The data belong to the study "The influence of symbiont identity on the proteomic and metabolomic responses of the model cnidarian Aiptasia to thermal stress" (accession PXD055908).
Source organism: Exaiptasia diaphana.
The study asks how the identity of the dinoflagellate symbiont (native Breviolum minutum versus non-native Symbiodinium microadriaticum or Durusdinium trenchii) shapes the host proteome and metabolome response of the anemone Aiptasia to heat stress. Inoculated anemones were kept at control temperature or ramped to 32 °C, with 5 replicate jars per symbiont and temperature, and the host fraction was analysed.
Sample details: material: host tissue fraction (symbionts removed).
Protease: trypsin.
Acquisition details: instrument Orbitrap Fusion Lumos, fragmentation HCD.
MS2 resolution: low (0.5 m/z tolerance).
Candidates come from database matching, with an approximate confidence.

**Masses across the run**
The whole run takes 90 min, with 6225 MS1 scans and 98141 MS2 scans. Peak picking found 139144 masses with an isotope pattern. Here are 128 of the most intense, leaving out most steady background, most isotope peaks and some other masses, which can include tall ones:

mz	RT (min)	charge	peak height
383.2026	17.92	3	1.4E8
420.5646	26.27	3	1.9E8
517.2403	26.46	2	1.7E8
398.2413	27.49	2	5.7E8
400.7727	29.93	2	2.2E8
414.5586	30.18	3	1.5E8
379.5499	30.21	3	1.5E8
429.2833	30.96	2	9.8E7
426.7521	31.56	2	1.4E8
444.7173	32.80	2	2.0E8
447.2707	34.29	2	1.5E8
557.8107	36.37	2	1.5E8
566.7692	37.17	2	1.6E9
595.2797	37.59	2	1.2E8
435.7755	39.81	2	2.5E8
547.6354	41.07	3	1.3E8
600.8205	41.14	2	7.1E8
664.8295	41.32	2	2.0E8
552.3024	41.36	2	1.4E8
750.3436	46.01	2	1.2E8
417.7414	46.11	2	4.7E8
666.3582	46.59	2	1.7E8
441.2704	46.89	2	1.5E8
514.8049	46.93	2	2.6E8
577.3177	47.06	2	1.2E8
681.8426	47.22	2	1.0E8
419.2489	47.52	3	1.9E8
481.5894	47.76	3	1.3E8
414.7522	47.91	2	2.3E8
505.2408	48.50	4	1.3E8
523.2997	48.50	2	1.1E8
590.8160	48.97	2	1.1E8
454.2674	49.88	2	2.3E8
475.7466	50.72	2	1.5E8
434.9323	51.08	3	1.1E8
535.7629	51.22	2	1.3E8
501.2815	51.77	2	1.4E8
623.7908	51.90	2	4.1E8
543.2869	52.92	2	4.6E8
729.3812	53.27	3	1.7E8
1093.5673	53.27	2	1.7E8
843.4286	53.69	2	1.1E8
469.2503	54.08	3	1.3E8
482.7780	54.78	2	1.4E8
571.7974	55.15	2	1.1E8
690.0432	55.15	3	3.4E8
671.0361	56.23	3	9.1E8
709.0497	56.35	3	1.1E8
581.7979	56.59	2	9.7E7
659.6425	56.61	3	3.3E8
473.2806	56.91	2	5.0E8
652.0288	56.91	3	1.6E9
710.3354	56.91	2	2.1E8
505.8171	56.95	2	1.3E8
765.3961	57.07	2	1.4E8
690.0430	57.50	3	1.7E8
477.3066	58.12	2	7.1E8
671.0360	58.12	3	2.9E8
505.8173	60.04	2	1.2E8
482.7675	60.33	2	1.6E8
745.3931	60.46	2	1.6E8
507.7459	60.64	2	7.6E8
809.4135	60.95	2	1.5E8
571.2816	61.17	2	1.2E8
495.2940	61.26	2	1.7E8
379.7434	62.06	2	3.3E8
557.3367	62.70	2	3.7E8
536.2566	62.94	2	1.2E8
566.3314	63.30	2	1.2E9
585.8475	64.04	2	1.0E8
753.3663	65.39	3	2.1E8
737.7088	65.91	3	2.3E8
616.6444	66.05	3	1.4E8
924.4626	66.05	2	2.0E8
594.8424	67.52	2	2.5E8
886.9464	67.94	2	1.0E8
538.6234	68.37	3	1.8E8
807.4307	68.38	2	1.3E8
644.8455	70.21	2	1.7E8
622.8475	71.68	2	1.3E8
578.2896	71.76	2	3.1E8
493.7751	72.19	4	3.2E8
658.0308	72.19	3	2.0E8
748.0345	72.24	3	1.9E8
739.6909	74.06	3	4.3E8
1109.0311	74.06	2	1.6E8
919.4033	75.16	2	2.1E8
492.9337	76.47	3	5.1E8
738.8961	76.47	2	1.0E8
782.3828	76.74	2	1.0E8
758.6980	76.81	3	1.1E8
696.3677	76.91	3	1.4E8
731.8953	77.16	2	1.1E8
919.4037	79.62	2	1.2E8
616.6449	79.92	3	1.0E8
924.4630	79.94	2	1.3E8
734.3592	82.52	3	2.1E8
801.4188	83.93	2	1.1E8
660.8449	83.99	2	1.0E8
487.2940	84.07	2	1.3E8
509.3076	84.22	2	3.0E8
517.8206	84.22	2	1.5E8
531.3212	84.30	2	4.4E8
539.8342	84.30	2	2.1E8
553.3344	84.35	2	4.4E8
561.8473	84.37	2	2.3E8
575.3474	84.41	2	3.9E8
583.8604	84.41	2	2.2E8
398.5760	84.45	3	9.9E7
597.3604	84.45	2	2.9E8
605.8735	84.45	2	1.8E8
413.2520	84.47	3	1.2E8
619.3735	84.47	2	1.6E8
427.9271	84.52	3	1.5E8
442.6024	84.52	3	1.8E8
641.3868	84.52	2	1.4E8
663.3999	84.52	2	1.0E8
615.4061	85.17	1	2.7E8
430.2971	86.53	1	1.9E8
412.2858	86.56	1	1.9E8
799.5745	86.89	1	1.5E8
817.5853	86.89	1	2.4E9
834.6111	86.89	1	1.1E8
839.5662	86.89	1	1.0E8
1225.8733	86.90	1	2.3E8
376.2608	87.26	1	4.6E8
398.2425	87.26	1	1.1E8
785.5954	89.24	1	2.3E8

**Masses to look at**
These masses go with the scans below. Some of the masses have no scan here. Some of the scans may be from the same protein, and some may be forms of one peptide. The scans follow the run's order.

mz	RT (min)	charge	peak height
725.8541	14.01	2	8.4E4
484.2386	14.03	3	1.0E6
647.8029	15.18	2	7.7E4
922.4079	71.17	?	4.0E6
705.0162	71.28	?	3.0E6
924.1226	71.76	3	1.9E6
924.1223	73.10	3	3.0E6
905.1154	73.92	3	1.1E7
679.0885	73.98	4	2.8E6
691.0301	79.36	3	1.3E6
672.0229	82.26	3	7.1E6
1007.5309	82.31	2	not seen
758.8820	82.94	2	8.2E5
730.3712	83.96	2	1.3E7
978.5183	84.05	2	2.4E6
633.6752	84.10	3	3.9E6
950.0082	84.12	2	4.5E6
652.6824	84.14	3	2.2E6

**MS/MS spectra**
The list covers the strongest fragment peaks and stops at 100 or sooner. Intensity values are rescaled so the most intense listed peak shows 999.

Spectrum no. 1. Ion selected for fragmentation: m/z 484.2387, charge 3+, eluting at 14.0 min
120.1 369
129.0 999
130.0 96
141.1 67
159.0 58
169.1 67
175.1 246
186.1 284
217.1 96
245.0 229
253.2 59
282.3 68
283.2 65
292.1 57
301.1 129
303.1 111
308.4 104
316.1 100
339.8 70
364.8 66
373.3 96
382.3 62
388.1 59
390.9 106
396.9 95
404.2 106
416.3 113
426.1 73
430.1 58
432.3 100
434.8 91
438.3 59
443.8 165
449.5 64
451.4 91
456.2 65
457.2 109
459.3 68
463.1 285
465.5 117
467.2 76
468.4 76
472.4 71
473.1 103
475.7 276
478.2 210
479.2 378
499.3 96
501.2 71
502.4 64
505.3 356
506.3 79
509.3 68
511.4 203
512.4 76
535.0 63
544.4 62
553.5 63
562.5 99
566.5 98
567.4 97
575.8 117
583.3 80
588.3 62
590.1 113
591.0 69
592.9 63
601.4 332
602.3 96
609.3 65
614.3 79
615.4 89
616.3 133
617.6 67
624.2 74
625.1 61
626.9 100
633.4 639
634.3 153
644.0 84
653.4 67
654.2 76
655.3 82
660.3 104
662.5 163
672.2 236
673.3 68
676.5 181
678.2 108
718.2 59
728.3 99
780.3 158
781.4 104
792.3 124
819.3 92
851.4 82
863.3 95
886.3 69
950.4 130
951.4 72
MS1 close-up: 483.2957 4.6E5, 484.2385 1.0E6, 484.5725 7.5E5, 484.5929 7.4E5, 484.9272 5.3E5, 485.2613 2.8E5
Candidates, best first:
#1 GKDEASANDM[Oxidation]LKR - 0.99
Fragment annotation: y1 175.1 | y2 303.1 | y3 416.3 | y5 678.2 | y6 792.3 | y6++ 396.9 | y7 863.3 | y7++ 432.3 | y8 950.4 | y8++ 475.7 | y9++ 511.4 | y10++ 575.8 | y11++ 633.4 | b2 186.1 | b3 301.1 | b4 430.1 | b5 501.2 | b6 588.3 | y5-H2O 660.3 | b2-NH3 169.1 | y8 M+1 951.4

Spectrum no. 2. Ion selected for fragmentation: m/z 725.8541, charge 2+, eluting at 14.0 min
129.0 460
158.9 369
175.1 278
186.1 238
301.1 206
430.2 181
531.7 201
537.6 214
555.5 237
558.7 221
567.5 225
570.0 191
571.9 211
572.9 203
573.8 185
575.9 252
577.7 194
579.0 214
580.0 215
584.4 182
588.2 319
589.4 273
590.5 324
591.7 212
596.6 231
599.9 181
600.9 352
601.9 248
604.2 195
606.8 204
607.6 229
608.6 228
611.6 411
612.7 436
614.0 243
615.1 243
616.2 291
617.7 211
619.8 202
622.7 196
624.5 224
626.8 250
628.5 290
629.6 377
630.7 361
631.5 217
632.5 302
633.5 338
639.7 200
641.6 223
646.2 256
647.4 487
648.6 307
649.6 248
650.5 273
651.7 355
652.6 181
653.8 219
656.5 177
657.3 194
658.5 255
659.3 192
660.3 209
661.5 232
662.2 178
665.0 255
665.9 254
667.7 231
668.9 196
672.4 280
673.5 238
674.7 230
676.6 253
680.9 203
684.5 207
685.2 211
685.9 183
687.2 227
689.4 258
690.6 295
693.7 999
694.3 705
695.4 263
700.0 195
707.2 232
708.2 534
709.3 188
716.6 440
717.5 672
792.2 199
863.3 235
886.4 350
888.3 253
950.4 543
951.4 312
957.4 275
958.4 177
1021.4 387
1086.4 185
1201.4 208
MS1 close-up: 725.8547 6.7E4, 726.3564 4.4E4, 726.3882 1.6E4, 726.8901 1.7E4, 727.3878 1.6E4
The same neutral mass as scan 1, at another charge and at about the same time. The peaks in common include that scan's b4, b6, y1, y6, y7, y8, y10++ and y11++.
Candidates, best first:
#1 GKDEASANDM[Oxidation]LKR - 0.99
Fragment annotation: y1 175.1 | y6 792.2 | y7 863.3 | y8 950.4 | y9 1021.4 | y10++ 575.9 | y11++ 633.5 | b2 186.1 | b3 301.1 | b4 430.2 | b6 588.2 | b9 888.3 | y5-H2O 660.3 | precursor-H2O++ 716.6 | y8 M+1 951.4

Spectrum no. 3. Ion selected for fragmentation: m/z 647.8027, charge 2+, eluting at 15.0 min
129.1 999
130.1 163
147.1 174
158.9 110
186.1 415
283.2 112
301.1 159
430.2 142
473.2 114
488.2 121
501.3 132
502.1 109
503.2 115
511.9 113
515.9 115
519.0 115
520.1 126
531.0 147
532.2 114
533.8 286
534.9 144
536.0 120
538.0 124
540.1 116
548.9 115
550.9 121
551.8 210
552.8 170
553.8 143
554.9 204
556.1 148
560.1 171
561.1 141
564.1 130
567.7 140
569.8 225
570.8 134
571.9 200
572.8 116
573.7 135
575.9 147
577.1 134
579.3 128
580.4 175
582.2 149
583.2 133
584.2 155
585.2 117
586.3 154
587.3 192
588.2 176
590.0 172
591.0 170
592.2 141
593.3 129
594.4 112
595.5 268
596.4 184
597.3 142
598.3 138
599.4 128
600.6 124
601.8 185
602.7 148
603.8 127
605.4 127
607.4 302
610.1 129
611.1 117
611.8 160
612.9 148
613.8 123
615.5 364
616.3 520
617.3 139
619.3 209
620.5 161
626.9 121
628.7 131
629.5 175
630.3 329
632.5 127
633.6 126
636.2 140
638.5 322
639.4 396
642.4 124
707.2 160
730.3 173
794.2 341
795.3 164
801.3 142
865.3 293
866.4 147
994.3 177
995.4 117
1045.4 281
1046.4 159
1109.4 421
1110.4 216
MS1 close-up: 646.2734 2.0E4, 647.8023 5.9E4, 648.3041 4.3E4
Compared with scan 2, the neutral mass is about 156.10 Da lighter. Shared peaks include that scan's b2, b3 and b4. Moved by the same mass: that scan's y6 to 636.2 (y5 here), y7 to 707.2 (y6 here), y8 to 794.2 (y7 here), y9 to 865.3 (y8 here).
Candidates, best first:
#1 GKDEASANDM[Oxidation]LK - 0.99
Fragment annotation: y1 147.1 | y5 636.2 | y6 707.2 | y7 794.2 | y8 865.3 | y9 994.3 | y10 1109.4 | b2 186.1 | b3 301.1 | b4 430.2 | b5 501.3 | y1-H2O 129.1 | precursor-H2O++ 638.5 | y7 M+1 795.3 | y8 M+1 866.4 | y9 M+1 995.4 | y10 M+1 1110.4

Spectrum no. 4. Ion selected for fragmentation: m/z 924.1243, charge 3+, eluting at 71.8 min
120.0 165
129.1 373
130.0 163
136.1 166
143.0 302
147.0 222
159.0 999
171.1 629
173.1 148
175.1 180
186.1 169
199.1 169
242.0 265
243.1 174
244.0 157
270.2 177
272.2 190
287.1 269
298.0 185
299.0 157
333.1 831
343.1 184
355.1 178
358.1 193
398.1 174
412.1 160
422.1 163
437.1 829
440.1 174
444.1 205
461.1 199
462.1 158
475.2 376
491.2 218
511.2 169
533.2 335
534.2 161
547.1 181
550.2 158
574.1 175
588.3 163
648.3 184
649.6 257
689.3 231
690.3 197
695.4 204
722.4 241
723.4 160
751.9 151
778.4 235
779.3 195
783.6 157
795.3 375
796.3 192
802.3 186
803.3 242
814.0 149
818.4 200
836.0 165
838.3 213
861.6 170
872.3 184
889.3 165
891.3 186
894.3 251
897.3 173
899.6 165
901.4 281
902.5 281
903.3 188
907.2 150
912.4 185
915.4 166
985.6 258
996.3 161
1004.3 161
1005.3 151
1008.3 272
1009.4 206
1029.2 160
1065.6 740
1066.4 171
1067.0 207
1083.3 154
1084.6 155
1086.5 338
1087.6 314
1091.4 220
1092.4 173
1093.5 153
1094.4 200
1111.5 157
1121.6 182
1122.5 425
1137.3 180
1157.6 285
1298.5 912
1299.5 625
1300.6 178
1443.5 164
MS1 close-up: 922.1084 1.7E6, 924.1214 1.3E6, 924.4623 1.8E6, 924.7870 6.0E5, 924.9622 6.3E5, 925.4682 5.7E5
Candidates, best first:
#1 VAATNALC[Carbamidomethyl]D[Carbamidomethyl]QLIGTGHSDAATIAEWK - 0.65
#2 VAATNALC[Carbamidomethyl]DQLIGTGH[Carbamidomethyl]SDAATIAEWK - 0.05
Fragment annotation under the best match: y1 147.0 | y2 333.1 | y4 533.2 | y7 818.4 | y8 889.3 | y9 1004.3 | y10 1091.4 | y14 1443.5 | y14++ 722.4 | y17++ 899.6 | y18++ 985.6 | y19++ 1065.6 | y20++ 1122.5 | y21++ 1157.6 | b2 171.1 | b3 242.0 | b4 343.1 | y1-H2O 129.1 | b5-NH3 440.1 | b6-NH3 511.2 | a2 143.0 | W immonium 159.0 | y4 M+1 534.2 | y10 M+1 1092.4

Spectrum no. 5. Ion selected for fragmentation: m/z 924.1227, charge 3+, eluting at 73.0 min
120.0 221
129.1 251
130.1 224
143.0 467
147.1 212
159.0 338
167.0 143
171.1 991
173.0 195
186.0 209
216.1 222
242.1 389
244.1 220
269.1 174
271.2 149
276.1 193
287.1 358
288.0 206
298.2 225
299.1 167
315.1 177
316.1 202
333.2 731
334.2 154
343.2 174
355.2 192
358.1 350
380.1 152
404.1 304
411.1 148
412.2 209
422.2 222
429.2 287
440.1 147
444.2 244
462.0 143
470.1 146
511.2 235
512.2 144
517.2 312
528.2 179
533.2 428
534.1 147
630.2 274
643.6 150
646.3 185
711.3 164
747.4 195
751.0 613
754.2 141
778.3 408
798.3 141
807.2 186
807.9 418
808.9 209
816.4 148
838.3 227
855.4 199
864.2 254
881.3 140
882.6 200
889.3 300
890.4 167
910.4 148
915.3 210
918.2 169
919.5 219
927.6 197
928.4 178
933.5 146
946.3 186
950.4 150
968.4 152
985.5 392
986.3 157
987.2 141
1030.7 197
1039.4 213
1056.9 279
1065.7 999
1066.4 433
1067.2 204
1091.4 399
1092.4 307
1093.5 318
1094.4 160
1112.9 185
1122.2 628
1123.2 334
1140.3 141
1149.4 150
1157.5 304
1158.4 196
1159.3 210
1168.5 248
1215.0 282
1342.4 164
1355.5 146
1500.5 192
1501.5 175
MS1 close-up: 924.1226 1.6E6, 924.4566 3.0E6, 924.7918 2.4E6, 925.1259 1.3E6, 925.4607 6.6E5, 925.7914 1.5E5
Candidates, best first:
#1 VAATNALC[Carbamidomethyl]DQLIGTGH[Carbamidomethyl]SDAATIAEWK - 0.70
Fragment annotation: y1 147.1 | y2 333.2 | y4 533.2 | y5 646.3 | y6 747.4 | y8 889.3 | y10 1091.4 | y14++ 751.0 | y15++ 807.9 | y16++ 864.2 | y18++ 985.5 | y19++ 1065.7 | y20++ 1122.2 | b2 171.1 | b3 242.1 | b4 343.2 | b6 528.2 | y1-H2O 129.1 | y2-NH3 316.1 | y3-H2O 444.2 | b5-NH3 440.1 | b6-NH3 511.2 | a2 143.0 | a5 429.2 | y2-H2O or a4 315.1 | b11 or y21++ 1157.5 | precursor-H2O+++ 918.2 | W immonium 159.0 | y4 M+1 534.1 | y8 M+1 890.4 | y10 M+1 1092.4

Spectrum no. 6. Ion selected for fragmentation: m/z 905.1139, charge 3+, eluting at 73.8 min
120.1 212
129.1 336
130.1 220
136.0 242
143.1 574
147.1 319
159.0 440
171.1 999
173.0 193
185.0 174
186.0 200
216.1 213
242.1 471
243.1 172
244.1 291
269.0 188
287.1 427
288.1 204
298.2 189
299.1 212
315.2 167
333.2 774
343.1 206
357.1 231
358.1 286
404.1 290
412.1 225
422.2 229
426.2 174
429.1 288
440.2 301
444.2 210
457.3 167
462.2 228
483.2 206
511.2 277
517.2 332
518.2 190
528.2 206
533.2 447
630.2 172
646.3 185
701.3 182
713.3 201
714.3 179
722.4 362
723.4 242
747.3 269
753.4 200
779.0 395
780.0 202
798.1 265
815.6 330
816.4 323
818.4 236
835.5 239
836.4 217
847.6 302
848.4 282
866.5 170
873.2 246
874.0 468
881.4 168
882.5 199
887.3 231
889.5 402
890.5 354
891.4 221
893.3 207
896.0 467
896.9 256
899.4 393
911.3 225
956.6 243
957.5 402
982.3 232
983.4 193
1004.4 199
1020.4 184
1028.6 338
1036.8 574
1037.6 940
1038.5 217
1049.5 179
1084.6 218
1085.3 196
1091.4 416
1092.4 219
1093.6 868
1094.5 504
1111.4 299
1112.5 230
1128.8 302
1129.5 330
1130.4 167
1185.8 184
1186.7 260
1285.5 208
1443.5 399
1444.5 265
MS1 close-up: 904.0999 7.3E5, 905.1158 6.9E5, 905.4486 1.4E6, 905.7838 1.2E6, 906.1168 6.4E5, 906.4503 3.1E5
Candidates, best first:
#1 VAATNALC[Carbamidomethyl]DQLIGTGHSDAATIAEWK - 0.99
Fragment annotation: y1 147.1 | y2 333.2 | y3 462.2 | y4 533.2 | y5 646.3 | y6 747.3 | y7 818.4 | y8 889.5 | y9 1004.4 | y10 1091.4 | y12 1285.5 | y14 1443.5 | y14++ 722.4 | y15++ 779.0 | y16++ 835.5 | y19++ 1036.8 | y20++ 1093.6 | y21++ 1128.8 | b2 171.1 | b3 242.1 | b4 343.1 | b5 457.3 | b6 528.2 | y1-H2O 129.1 | y3-H2O 444.2 | b5-NH3 440.2 | b6-NH3 511.2 | a2 143.1 | a4 or y2-H2O 315.2 | W immonium 159.0 | y10 M+1 1092.4 | y14 M+1 1444.5

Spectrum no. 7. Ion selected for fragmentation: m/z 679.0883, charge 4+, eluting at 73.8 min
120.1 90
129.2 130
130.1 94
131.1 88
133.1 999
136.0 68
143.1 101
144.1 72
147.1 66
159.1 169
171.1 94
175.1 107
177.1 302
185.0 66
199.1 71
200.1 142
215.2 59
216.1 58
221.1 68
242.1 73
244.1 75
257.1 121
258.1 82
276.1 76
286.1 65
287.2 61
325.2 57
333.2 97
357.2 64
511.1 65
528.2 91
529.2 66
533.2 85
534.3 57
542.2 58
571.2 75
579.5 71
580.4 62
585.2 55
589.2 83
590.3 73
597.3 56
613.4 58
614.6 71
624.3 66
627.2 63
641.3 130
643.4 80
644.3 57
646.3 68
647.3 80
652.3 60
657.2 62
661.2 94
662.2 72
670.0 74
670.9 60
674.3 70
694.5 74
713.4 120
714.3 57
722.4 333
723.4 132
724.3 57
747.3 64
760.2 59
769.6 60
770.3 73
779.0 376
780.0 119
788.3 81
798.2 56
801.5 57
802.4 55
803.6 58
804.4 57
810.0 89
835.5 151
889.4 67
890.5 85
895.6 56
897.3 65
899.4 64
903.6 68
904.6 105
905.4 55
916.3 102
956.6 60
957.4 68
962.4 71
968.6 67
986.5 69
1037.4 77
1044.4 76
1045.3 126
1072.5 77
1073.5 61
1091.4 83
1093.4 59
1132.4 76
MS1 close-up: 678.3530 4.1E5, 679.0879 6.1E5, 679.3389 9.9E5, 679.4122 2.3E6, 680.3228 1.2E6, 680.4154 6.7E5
Same neutral mass as scan 6, at another charge and at about the same time. Recurring here: scan 6's y5, y6, y8, y10, y14++, y15++, y16++ and y20++.
Candidates, best first:
#1 VAATNALC[Carbamidomethyl]DQLIGTGHSDAATIAEWK - 0.99
Fragment annotation: y1 147.1 | y2 333.2 | y4 533.2 | y5 646.3 | y6 747.3 | y8 889.4 | y10 1091.4 | y12++ 643.4 | y14++ 722.4 | y15++ 779.0 | y16++ 835.5 | y20++ 1093.4 | b2 171.1 | b3 242.1 | b6 528.2 | b7 641.3 | b9 916.3 | b10 1044.4 | y1-H2O 129.2 | y14-H2O++ 713.4 | y17-H2O++ 890.5 | a2 143.1 | W immonium 159.1

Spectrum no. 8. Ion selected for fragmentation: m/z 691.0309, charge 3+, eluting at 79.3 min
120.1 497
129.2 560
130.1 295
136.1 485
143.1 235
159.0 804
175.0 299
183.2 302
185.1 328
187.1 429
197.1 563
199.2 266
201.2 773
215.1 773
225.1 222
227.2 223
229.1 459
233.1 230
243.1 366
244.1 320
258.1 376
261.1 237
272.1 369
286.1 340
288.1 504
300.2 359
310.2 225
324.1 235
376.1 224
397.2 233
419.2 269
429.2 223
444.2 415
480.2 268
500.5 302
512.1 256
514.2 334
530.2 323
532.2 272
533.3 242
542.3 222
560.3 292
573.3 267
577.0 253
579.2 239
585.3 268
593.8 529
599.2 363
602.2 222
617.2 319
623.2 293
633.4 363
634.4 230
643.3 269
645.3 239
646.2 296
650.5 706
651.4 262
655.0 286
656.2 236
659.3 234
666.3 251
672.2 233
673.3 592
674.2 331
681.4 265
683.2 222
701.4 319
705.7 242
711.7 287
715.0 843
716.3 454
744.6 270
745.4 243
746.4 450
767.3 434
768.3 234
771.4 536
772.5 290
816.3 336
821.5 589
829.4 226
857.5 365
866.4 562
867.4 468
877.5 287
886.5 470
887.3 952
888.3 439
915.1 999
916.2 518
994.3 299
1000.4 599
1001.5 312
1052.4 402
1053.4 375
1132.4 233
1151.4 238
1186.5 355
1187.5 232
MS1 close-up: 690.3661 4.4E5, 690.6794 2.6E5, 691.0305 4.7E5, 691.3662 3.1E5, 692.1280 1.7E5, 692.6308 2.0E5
Candidates, best first:
#1 [Carbamidomethyl]-EIDDLELWIADKEVVAR - 0.30
#2 EID[Carbamidomethyl]DLELWIADKEVVAR - 0.30
#3 EIDD[Carbamidomethyl]LELWIADKEVVAR - 0.20
#4 E[Carbamidomethyl]IDDLELWIADKEVVAR - 0.10
Fragment annotation under the best match: y1 175.0 | y5 573.3 | y6 701.4 | y7 816.3 | y8 887.3 | y9 1000.4 | y10++ 593.8 | y11++ 650.5 | y12++ 715.0 | y13++ 771.4 | y14++ 829.4 | y15++ 886.5 | b1 187.1 | b2 300.2 | b4 530.2 | b5 643.3 | b3-H2O 397.2 | b4-H2O 512.1 | a2 272.1 | y4 or y8++ 444.2 | W immonium 159.0 | y8 M+1 888.3 | y9 M+1 1001.5

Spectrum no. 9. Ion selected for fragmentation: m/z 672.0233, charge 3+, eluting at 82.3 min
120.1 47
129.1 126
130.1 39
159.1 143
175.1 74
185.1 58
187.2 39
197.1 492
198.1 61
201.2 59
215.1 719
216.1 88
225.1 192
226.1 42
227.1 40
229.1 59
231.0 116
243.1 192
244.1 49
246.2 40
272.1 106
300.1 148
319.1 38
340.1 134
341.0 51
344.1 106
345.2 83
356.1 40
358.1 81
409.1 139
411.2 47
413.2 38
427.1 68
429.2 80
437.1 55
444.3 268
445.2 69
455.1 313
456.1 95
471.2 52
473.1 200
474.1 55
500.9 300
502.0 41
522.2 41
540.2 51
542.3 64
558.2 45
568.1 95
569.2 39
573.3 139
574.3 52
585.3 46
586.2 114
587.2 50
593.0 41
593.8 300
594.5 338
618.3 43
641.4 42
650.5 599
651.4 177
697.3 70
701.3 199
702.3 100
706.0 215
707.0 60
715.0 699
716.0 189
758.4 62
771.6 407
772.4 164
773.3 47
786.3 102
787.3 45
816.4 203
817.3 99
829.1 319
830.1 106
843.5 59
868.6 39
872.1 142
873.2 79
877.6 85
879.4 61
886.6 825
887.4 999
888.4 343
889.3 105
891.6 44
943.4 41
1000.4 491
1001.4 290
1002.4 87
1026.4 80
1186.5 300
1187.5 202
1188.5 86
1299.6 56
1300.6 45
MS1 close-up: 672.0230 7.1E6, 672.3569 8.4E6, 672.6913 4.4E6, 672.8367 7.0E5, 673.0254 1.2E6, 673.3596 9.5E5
Candidates, best first:
#1 EIDDLELWIADKEVVAR - 0.99
Fragment annotation: y1 175.1 | y2 246.2 | y3 345.2 | y5 573.3 | y6 701.3 | y7 816.4 | y8 887.4 | y9 1000.4 | y9++ 500.9 | y10 1186.5 | y10++ 593.8 | y11 1299.6 | y11++ 650.5 | y12++ 715.0 | y13++ 771.6 | y14++ 829.1 | y15++ 886.6 | b2 243.1 | b3 358.1 | b4 473.1 | b5 586.2 | b13++ 786.3 | y2-NH3 229.1 | y12-H2O++ 706.0 | y15-H2O++ 877.6 | b2-H2O 225.1 | b3-H2O 340.1 | b4-H2O 455.1 | b5-H2O 568.1 | b6-H2O 697.3 | a2 215.1 | a5 558.2 | y8++ or y4 444.3 | W immonium 159.1 | b4-H2O M+1 456.1 | b4 M+1 474.1 | b5-H2O M+1 569.2 | y5 M+1 574.3 | b5 M+1 587.2 | y6 M+1 702.3 | y7 M+1 817.3 | y8 M+1 888.4 | y9 M+1 1001.4 | y10 M+1 1187.5 | y11 M+1 1300.6

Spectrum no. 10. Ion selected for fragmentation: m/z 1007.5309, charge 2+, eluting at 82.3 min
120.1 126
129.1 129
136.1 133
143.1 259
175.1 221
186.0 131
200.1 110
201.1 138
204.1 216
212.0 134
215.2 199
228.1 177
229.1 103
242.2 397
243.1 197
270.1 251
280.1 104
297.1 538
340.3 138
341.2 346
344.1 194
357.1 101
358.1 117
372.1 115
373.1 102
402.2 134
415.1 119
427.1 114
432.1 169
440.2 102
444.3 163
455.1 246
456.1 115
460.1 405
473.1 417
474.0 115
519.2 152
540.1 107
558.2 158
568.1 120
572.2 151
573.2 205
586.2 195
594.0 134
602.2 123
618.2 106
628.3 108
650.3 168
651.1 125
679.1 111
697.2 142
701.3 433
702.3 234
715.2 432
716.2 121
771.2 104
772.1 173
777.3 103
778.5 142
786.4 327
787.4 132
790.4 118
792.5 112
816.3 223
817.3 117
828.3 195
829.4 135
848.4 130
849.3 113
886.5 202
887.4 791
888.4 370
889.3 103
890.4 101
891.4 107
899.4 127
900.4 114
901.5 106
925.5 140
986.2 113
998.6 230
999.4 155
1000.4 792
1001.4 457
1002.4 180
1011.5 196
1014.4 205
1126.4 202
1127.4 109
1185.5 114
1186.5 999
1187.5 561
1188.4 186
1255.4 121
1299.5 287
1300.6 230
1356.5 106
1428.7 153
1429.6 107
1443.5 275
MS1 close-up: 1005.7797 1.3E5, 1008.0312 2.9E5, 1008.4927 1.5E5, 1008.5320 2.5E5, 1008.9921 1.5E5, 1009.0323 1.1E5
Same neutral mass as scan 9, at another charge and at about the same time. The peaks in common include scan 9's y6, y7, y8, y9, y10, y11, y11++ and y15++.
Candidates, best first:
#1 EIDDLELWIADKEVVAR - 0.99
Fragment annotation: y1 175.1 | y5 573.2 | y6 701.3 | y7 816.3 | y8 887.4 | y9 1000.4 | y10 1186.5 | y11 1299.5 | y11++ 650.3 | y12 1428.7 | y15++ 886.5 | b3 358.1 | b4 473.1 | b5 586.2 | b6 715.2 | b7 828.3 | b8 1014.4 | y4-NH3 427.1 | b4-H2O 455.1 | b5-H2O 568.1 | b6-H2O 697.2 | a5 558.2 | y4 or y8++ 444.3 | precursor-H2O++ 998.6 | b4 M+1 474.0 | y6 M+1 702.3 | b6 M+1 716.2 | y7 M+1 817.3 | b7 M+1 829.4 | y8 M+1 888.4 | y9 M+1 1001.4 | y10 M+1 1187.5 | y11 M+1 1300.6 | y12 M+1 1429.6

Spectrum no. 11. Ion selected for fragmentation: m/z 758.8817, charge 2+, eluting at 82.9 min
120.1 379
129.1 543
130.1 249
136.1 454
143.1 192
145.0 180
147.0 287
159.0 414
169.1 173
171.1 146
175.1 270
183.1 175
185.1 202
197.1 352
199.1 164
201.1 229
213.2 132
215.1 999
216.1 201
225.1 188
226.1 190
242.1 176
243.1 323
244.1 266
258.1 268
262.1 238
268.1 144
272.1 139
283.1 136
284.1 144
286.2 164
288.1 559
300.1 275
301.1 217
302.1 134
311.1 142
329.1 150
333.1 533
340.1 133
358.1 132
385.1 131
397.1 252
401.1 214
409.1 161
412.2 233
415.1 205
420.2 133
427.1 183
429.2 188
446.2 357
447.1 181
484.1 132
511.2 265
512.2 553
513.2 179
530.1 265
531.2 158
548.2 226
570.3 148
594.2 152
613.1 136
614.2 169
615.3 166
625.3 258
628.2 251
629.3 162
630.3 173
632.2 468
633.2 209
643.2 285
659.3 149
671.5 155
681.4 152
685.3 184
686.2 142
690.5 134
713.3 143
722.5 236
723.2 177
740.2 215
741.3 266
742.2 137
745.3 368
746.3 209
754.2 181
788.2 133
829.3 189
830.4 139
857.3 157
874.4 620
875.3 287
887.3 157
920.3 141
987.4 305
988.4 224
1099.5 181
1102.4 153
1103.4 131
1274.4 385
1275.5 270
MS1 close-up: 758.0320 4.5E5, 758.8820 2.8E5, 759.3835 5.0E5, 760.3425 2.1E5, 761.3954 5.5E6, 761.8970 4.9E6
Candidates, best first:
#1 EID[Carbamidomethyl]DLELWIADK - 0.40
#2 EIDD[Carbamidomethyl]LELWIADK - 0.20
#3 E[Carbamidomethyl]IDDLELWIADK - 0.10
Fragment annotation under the best match: y1 147.0 | y2 262.1 | y3 333.1 | y4 446.2 | y5 632.2 | y6 745.3 | y7 874.4 | y8 987.4 | y9 1102.4 | y10 1274.4 | b2 243.1 | b3 415.1 | b4 530.1 | b5 643.2 | y4-NH3 429.2 | b2-H2O 225.1 | b3-H2O 397.1 | b4-H2O 512.2 | b5-H2O 625.3 | b6-H2O 754.2 | a2 215.1 | W immonium 159.0 | b4-H2O M+1 513.2 | y5 M+1 633.2 | y6 M+1 746.3 | y7 M+1 875.3 | y8 M+1 988.4 | y9 M+1 1103.4 | y10 M+1 1275.5

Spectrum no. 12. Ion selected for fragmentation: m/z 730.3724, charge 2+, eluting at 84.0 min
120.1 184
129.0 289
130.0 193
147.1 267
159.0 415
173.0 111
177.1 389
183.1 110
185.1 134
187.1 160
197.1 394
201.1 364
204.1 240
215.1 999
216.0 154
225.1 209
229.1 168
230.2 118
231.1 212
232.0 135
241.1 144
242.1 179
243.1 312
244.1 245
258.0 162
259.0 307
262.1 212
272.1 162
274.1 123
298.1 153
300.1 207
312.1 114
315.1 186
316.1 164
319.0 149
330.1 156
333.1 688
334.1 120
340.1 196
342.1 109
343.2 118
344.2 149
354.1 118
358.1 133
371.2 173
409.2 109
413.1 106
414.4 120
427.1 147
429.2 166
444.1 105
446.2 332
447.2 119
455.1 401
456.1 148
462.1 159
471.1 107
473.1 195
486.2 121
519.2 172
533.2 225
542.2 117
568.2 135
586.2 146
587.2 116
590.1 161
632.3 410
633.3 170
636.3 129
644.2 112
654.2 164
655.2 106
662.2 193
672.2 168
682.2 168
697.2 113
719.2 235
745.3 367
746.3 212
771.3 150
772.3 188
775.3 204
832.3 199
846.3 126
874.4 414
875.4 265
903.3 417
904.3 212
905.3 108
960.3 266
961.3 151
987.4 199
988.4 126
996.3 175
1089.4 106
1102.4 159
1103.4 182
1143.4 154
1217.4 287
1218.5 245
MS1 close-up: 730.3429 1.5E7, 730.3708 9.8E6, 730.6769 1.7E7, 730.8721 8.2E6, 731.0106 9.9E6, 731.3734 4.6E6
Relative to scan 10, the neutral mass is about 554.32 Da lighter. The peaks in common include that scan's b3, b4 and b5. Shifted by that mass: scan 10's y6 to 147.1 (y1 here), y7 to 262.1 (y2 here), y8 to 333.1 (y3 here), y9 to 446.2 (y4 here), y10 to 632.3 (y5 here).
Candidates, best first:
#1 EIDDLELWIADK - 0.99
Fragment annotation: y1 147.1 | y2 262.1 | y3 333.1 | y4 446.2 | y5 632.3 | y6 745.3 | y7 874.4 | y8 987.4 | y9 1102.4 | y10 1217.4 | b2 243.1 | b3 358.1 | b4 473.1 | b5 586.2 | y1-H2O 129.0 | y3-H2O 315.1 | b2-H2O 225.1 | b3-H2O 340.1 | b4-H2O 455.1 | b5-H2O 568.2 | b6-H2O 697.2 | a2 215.1 | a3 330.1 | W immonium 159.0 | y4 M+1 447.2 | b4-H2O M+1 456.1 | y5 M+1 633.3 | y6 M+1 746.3 | y7 M+1 875.4 | y8 M+1 988.4 | y10 M+1 1218.5

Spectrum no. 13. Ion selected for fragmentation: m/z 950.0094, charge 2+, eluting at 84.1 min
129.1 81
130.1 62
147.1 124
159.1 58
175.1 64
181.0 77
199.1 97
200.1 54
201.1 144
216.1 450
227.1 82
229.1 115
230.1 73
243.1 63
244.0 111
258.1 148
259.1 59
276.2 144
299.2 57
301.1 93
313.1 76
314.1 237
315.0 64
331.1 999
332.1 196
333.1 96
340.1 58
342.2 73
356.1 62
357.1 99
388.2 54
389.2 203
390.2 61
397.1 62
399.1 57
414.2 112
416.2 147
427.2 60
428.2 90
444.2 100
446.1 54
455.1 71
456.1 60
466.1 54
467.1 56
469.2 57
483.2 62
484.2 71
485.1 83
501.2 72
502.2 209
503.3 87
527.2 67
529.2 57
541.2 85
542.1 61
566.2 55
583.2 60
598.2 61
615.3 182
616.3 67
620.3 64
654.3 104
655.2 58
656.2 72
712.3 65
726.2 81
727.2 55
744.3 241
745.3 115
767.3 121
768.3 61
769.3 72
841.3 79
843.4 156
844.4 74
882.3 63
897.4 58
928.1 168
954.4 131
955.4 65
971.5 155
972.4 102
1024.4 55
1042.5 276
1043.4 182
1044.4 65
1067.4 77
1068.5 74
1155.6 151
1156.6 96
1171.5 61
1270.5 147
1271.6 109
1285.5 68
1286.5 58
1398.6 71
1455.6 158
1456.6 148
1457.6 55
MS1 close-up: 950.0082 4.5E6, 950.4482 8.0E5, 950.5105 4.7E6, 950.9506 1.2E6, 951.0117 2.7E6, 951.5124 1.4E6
Candidates, best first:
#1 SQDIGQDLAQVELLIEK - 0.99
Fragment annotation: y1 147.1 | y2 276.2 | y3 389.2 | y4 502.2 | y5 615.3 | y7 843.4 | y8 971.5 | y9 1042.5 | y11 1270.5 | y12 1398.6 | y13 1455.6 | b2 216.1 | b3 331.1 | b4 444.2 | b5 501.2 | y1-H2O 129.1 | y2-H2O 258.1 | y8-NH3 954.4 | b2-NH3 199.1 | b3-H2O 313.1 | b3-NH3 314.1 | b4-NH3 427.2 | b5-H2O 483.2 | b7-H2O 726.2 | a4 416.2 | y6 or b7 744.3 | y10 or b11 1155.6 | y3 M+1 390.2 | y4 M+1 503.3 | y5 M+1 616.3 | y7 M+1 844.4 | y8-NH3 M+1 955.4 | y8 M+1 972.4 | y9 M+1 1043.4 | y11 M+1 1271.6 | y13 M+1 1456.6

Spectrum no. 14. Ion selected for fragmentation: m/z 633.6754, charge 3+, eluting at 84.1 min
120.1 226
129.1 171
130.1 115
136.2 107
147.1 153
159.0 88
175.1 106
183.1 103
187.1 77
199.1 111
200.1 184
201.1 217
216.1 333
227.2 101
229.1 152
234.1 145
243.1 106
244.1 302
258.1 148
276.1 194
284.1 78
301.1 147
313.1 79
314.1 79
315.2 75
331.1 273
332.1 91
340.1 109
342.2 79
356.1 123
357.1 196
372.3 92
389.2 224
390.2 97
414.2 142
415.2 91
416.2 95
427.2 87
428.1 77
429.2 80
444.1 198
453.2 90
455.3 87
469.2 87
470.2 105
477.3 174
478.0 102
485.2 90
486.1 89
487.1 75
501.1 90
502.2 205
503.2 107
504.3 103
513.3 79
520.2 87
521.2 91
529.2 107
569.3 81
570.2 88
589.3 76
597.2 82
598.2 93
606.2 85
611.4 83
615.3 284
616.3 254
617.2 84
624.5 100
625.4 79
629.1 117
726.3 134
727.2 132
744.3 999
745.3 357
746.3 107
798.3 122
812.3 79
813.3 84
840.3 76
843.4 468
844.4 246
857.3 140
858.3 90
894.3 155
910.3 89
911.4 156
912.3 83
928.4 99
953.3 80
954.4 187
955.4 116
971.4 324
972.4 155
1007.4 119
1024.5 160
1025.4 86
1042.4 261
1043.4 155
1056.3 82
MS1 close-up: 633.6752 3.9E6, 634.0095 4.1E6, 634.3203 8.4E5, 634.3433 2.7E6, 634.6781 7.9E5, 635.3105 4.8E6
The same neutral mass as scan 13, in a different charge state and at about the same time. Recurring here: scan 13's y1, y2, y3, y4, y5, y7, y8 and y9.
Candidates, best first:
#1 SQDIGQDLAQVELLIEK - 0.99
Fragment annotation: y1 147.1 | y2 276.1 | y3 389.2 | y4 502.2 | y5 615.3 | y7 843.4 | y8 971.4 | y9 1042.4 | b2 216.1 | b3 331.1 | b4 444.1 | b5 501.1 | b6 629.1 | b8 857.3 | b8++ 429.2 | b9 928.4 | b10 1056.3 | b15++ 812.3 | y2-H2O 258.1 | y4-NH3 485.2 | b3-H2O 313.1 | b8-NH3 840.3 | b9-H2O 910.3 | b11-H2O++ or y10-H2O++ 569.3 | b7-H2O or y6-H2O 726.3 | y6 or b7 744.3 | y7 M+1 844.4 | b8 M+1 858.3 | y8 M+1 972.4 | y9 M+1 1043.4

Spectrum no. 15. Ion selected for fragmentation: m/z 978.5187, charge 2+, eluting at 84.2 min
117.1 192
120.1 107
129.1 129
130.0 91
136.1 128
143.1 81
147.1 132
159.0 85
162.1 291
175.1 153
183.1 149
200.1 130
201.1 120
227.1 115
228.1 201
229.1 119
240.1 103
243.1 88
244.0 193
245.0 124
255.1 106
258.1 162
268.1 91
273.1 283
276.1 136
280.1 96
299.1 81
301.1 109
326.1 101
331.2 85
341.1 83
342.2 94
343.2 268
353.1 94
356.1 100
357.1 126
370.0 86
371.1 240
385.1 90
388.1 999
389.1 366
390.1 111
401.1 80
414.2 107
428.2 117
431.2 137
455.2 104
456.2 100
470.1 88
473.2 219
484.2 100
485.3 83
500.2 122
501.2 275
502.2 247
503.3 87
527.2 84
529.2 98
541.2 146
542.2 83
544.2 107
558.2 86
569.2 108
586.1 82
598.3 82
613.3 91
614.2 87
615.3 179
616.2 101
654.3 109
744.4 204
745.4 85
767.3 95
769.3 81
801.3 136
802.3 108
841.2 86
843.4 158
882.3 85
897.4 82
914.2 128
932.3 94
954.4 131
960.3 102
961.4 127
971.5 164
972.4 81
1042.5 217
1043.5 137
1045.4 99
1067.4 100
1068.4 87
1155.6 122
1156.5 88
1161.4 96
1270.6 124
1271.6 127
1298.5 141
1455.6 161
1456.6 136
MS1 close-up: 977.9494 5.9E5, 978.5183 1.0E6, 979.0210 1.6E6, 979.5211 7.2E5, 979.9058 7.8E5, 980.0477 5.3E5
Against scan 14, the neutral mass is about 57.02 Da heavier. Shared peaks include that scan's y1, y2, y4, y5, y7, y8 and y9. Shifted by that mass: scan 14's b2 to 273.1, b3 to 388.1, b4 to 501.2, b5 to 558.2, b8 to 914.2.
Candidates, best first:
#1 [Carbamidomethyl]-SQDIGQDLAQVELLIEK - 0.70
Fragment annotation: y1 147.1 | y2 276.1 | y4 502.2 | y5 615.3 | y6 744.4 | y7 843.4 | y8 971.5 | y9 1042.5 | y10 1155.6 | y11 1270.6 | y13 1455.6 | b2 273.1 | b3 388.1 | b4 501.2 | b5 558.2 | b7 801.3 | b8 914.2 | y5-NH3 598.3 | y8-NH3 954.4 | b2-H2O 255.1 | b3-H2O 370.0 | b3-NH3 371.1 | b5-NH3 541.2 | a1 117.1 | a4 473.2 | y4-H2O or b4-NH3 484.2 | y4 M+1 503.3 | y6 M+1 745.4 | y8 M+1 972.4 | y9 M+1 1043.5 | y10 M+1 1156.5 | y13 M+1 1456.6

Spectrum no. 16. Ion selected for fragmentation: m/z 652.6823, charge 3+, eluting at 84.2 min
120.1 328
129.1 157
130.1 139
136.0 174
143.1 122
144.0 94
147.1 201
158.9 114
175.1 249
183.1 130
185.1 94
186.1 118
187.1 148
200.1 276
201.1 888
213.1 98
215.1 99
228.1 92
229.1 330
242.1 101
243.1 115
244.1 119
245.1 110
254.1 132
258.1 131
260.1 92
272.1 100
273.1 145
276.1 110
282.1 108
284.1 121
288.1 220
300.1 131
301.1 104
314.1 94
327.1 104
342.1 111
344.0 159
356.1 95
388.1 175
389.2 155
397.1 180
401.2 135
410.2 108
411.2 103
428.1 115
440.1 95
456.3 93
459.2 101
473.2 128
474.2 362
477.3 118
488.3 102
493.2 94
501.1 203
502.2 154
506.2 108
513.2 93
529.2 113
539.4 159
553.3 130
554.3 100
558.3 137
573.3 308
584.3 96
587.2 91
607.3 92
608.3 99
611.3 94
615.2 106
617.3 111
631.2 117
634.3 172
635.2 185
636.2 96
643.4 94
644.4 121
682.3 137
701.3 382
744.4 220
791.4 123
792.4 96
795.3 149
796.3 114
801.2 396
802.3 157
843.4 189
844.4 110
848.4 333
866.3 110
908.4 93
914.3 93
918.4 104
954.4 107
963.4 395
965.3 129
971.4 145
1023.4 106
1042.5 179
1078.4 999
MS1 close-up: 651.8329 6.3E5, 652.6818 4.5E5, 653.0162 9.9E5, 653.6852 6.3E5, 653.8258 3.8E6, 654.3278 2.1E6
Relative to scan 14, the neutral mass is about 57.02 Da heavier. Recurring here: scan 14's y1, y2, y4, y5, y7, y8 and y9. Moved by the same mass: that scan's b2 to 273.1, b3 to 388.1, b4 to 501.1, b8 to 914.3.
Candidates, best first:
#1 [Carbamidomethyl]-SQDIGQDLAQVELLIEK - 0.70
Fragment annotation: y1 147.1 | y2 276.1 | y4 502.2 | y5 615.2 | y6 744.4 | y7 843.4 | y8 971.4 | y9 1042.5 | b2 273.1 | b3 388.1 | b4 501.1 | b7 801.2 | b8 914.3 | b9++ 493.2 | b7 M+1 802.3 | y7 M+1 844.4

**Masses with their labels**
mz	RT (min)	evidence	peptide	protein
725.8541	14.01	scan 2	GKDEASANDM[Oxidation]LKR	Spectrin beta chain (A0A913X4F3)
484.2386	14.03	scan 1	GKDEASANDM[Oxidation]LKR	Spectrin beta chain (A0A913X4F3)
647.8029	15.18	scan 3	GKDEASANDM[Oxidation]LK	Spectrin beta chain (A0A913X4F3)
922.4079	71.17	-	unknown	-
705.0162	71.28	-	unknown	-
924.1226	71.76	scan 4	VAATNALC[Carbamidomethyl]D[Carbamidomethyl]QLIGTGHSDAATIAEWK (uncertain)	Spectrin beta chain (A0A913X4F3), if the peptide is right
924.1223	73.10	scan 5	VAATNALC[Carbamidomethyl]DQLIGTGH[Carbamidomethyl]SDAATIAEWK (uncertain)	Spectrin beta chain (A0A913X4F3), if the peptide is right
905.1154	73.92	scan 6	VAATNALC[Carbamidomethyl]DQLIGTGHSDAATIAEWK	Spectrin beta chain (A0A913X4F3)
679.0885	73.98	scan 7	VAATNALC[Carbamidomethyl]DQLIGTGHSDAATIAEWK	Spectrin beta chain (A0A913X4F3)
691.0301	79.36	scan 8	[Carbamidomethyl]-EIDDLELWIADKEVVAR (site uncertain)	Spectrin beta chain (A0A913X4F3)
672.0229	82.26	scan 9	EIDDLELWIADKEVVAR	Spectrin beta chain (A0A913X4F3)
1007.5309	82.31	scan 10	EIDDLELWIADKEVVAR	Spectrin beta chain (A0A913X4F3)
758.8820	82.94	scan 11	EID[Carbamidomethyl]DLELWIADK (only a guess)	Spectrin beta chain (A0A913X4F3), if the peptide is right
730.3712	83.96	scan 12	EIDDLELWIADK	Spectrin beta chain (A0A913X4F3)
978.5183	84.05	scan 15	[Carbamidomethyl]-SQDIGQDLAQVELLIEK (uncertain)	Spectrin beta chain (A0A913X4F3), if the peptide is right
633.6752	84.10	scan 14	SQDIGQDLAQVELLIEK	Spectrin beta chain (A0A913X4F3)
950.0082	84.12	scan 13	SQDIGQDLAQVELLIEK	Spectrin beta chain (A0A913X4F3)
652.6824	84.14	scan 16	[Carbamidomethyl]-SQDIGQDLAQVELLIEK (uncertain)	Spectrin beta chain (A0A913X4F3), if the peptide is right

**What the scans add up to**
- Scans 1, 2, 3, 6, 7, 8, 9, 10, 12, 13 and 14: 6 peptides of Spectrin beta chain (A0A913X4F3). These scans cover residues 1666-1678, 1751-1784 and 1800-1825 of its 2353 residues. Scans 4, 5, 11, 15 and 16 may belong here too.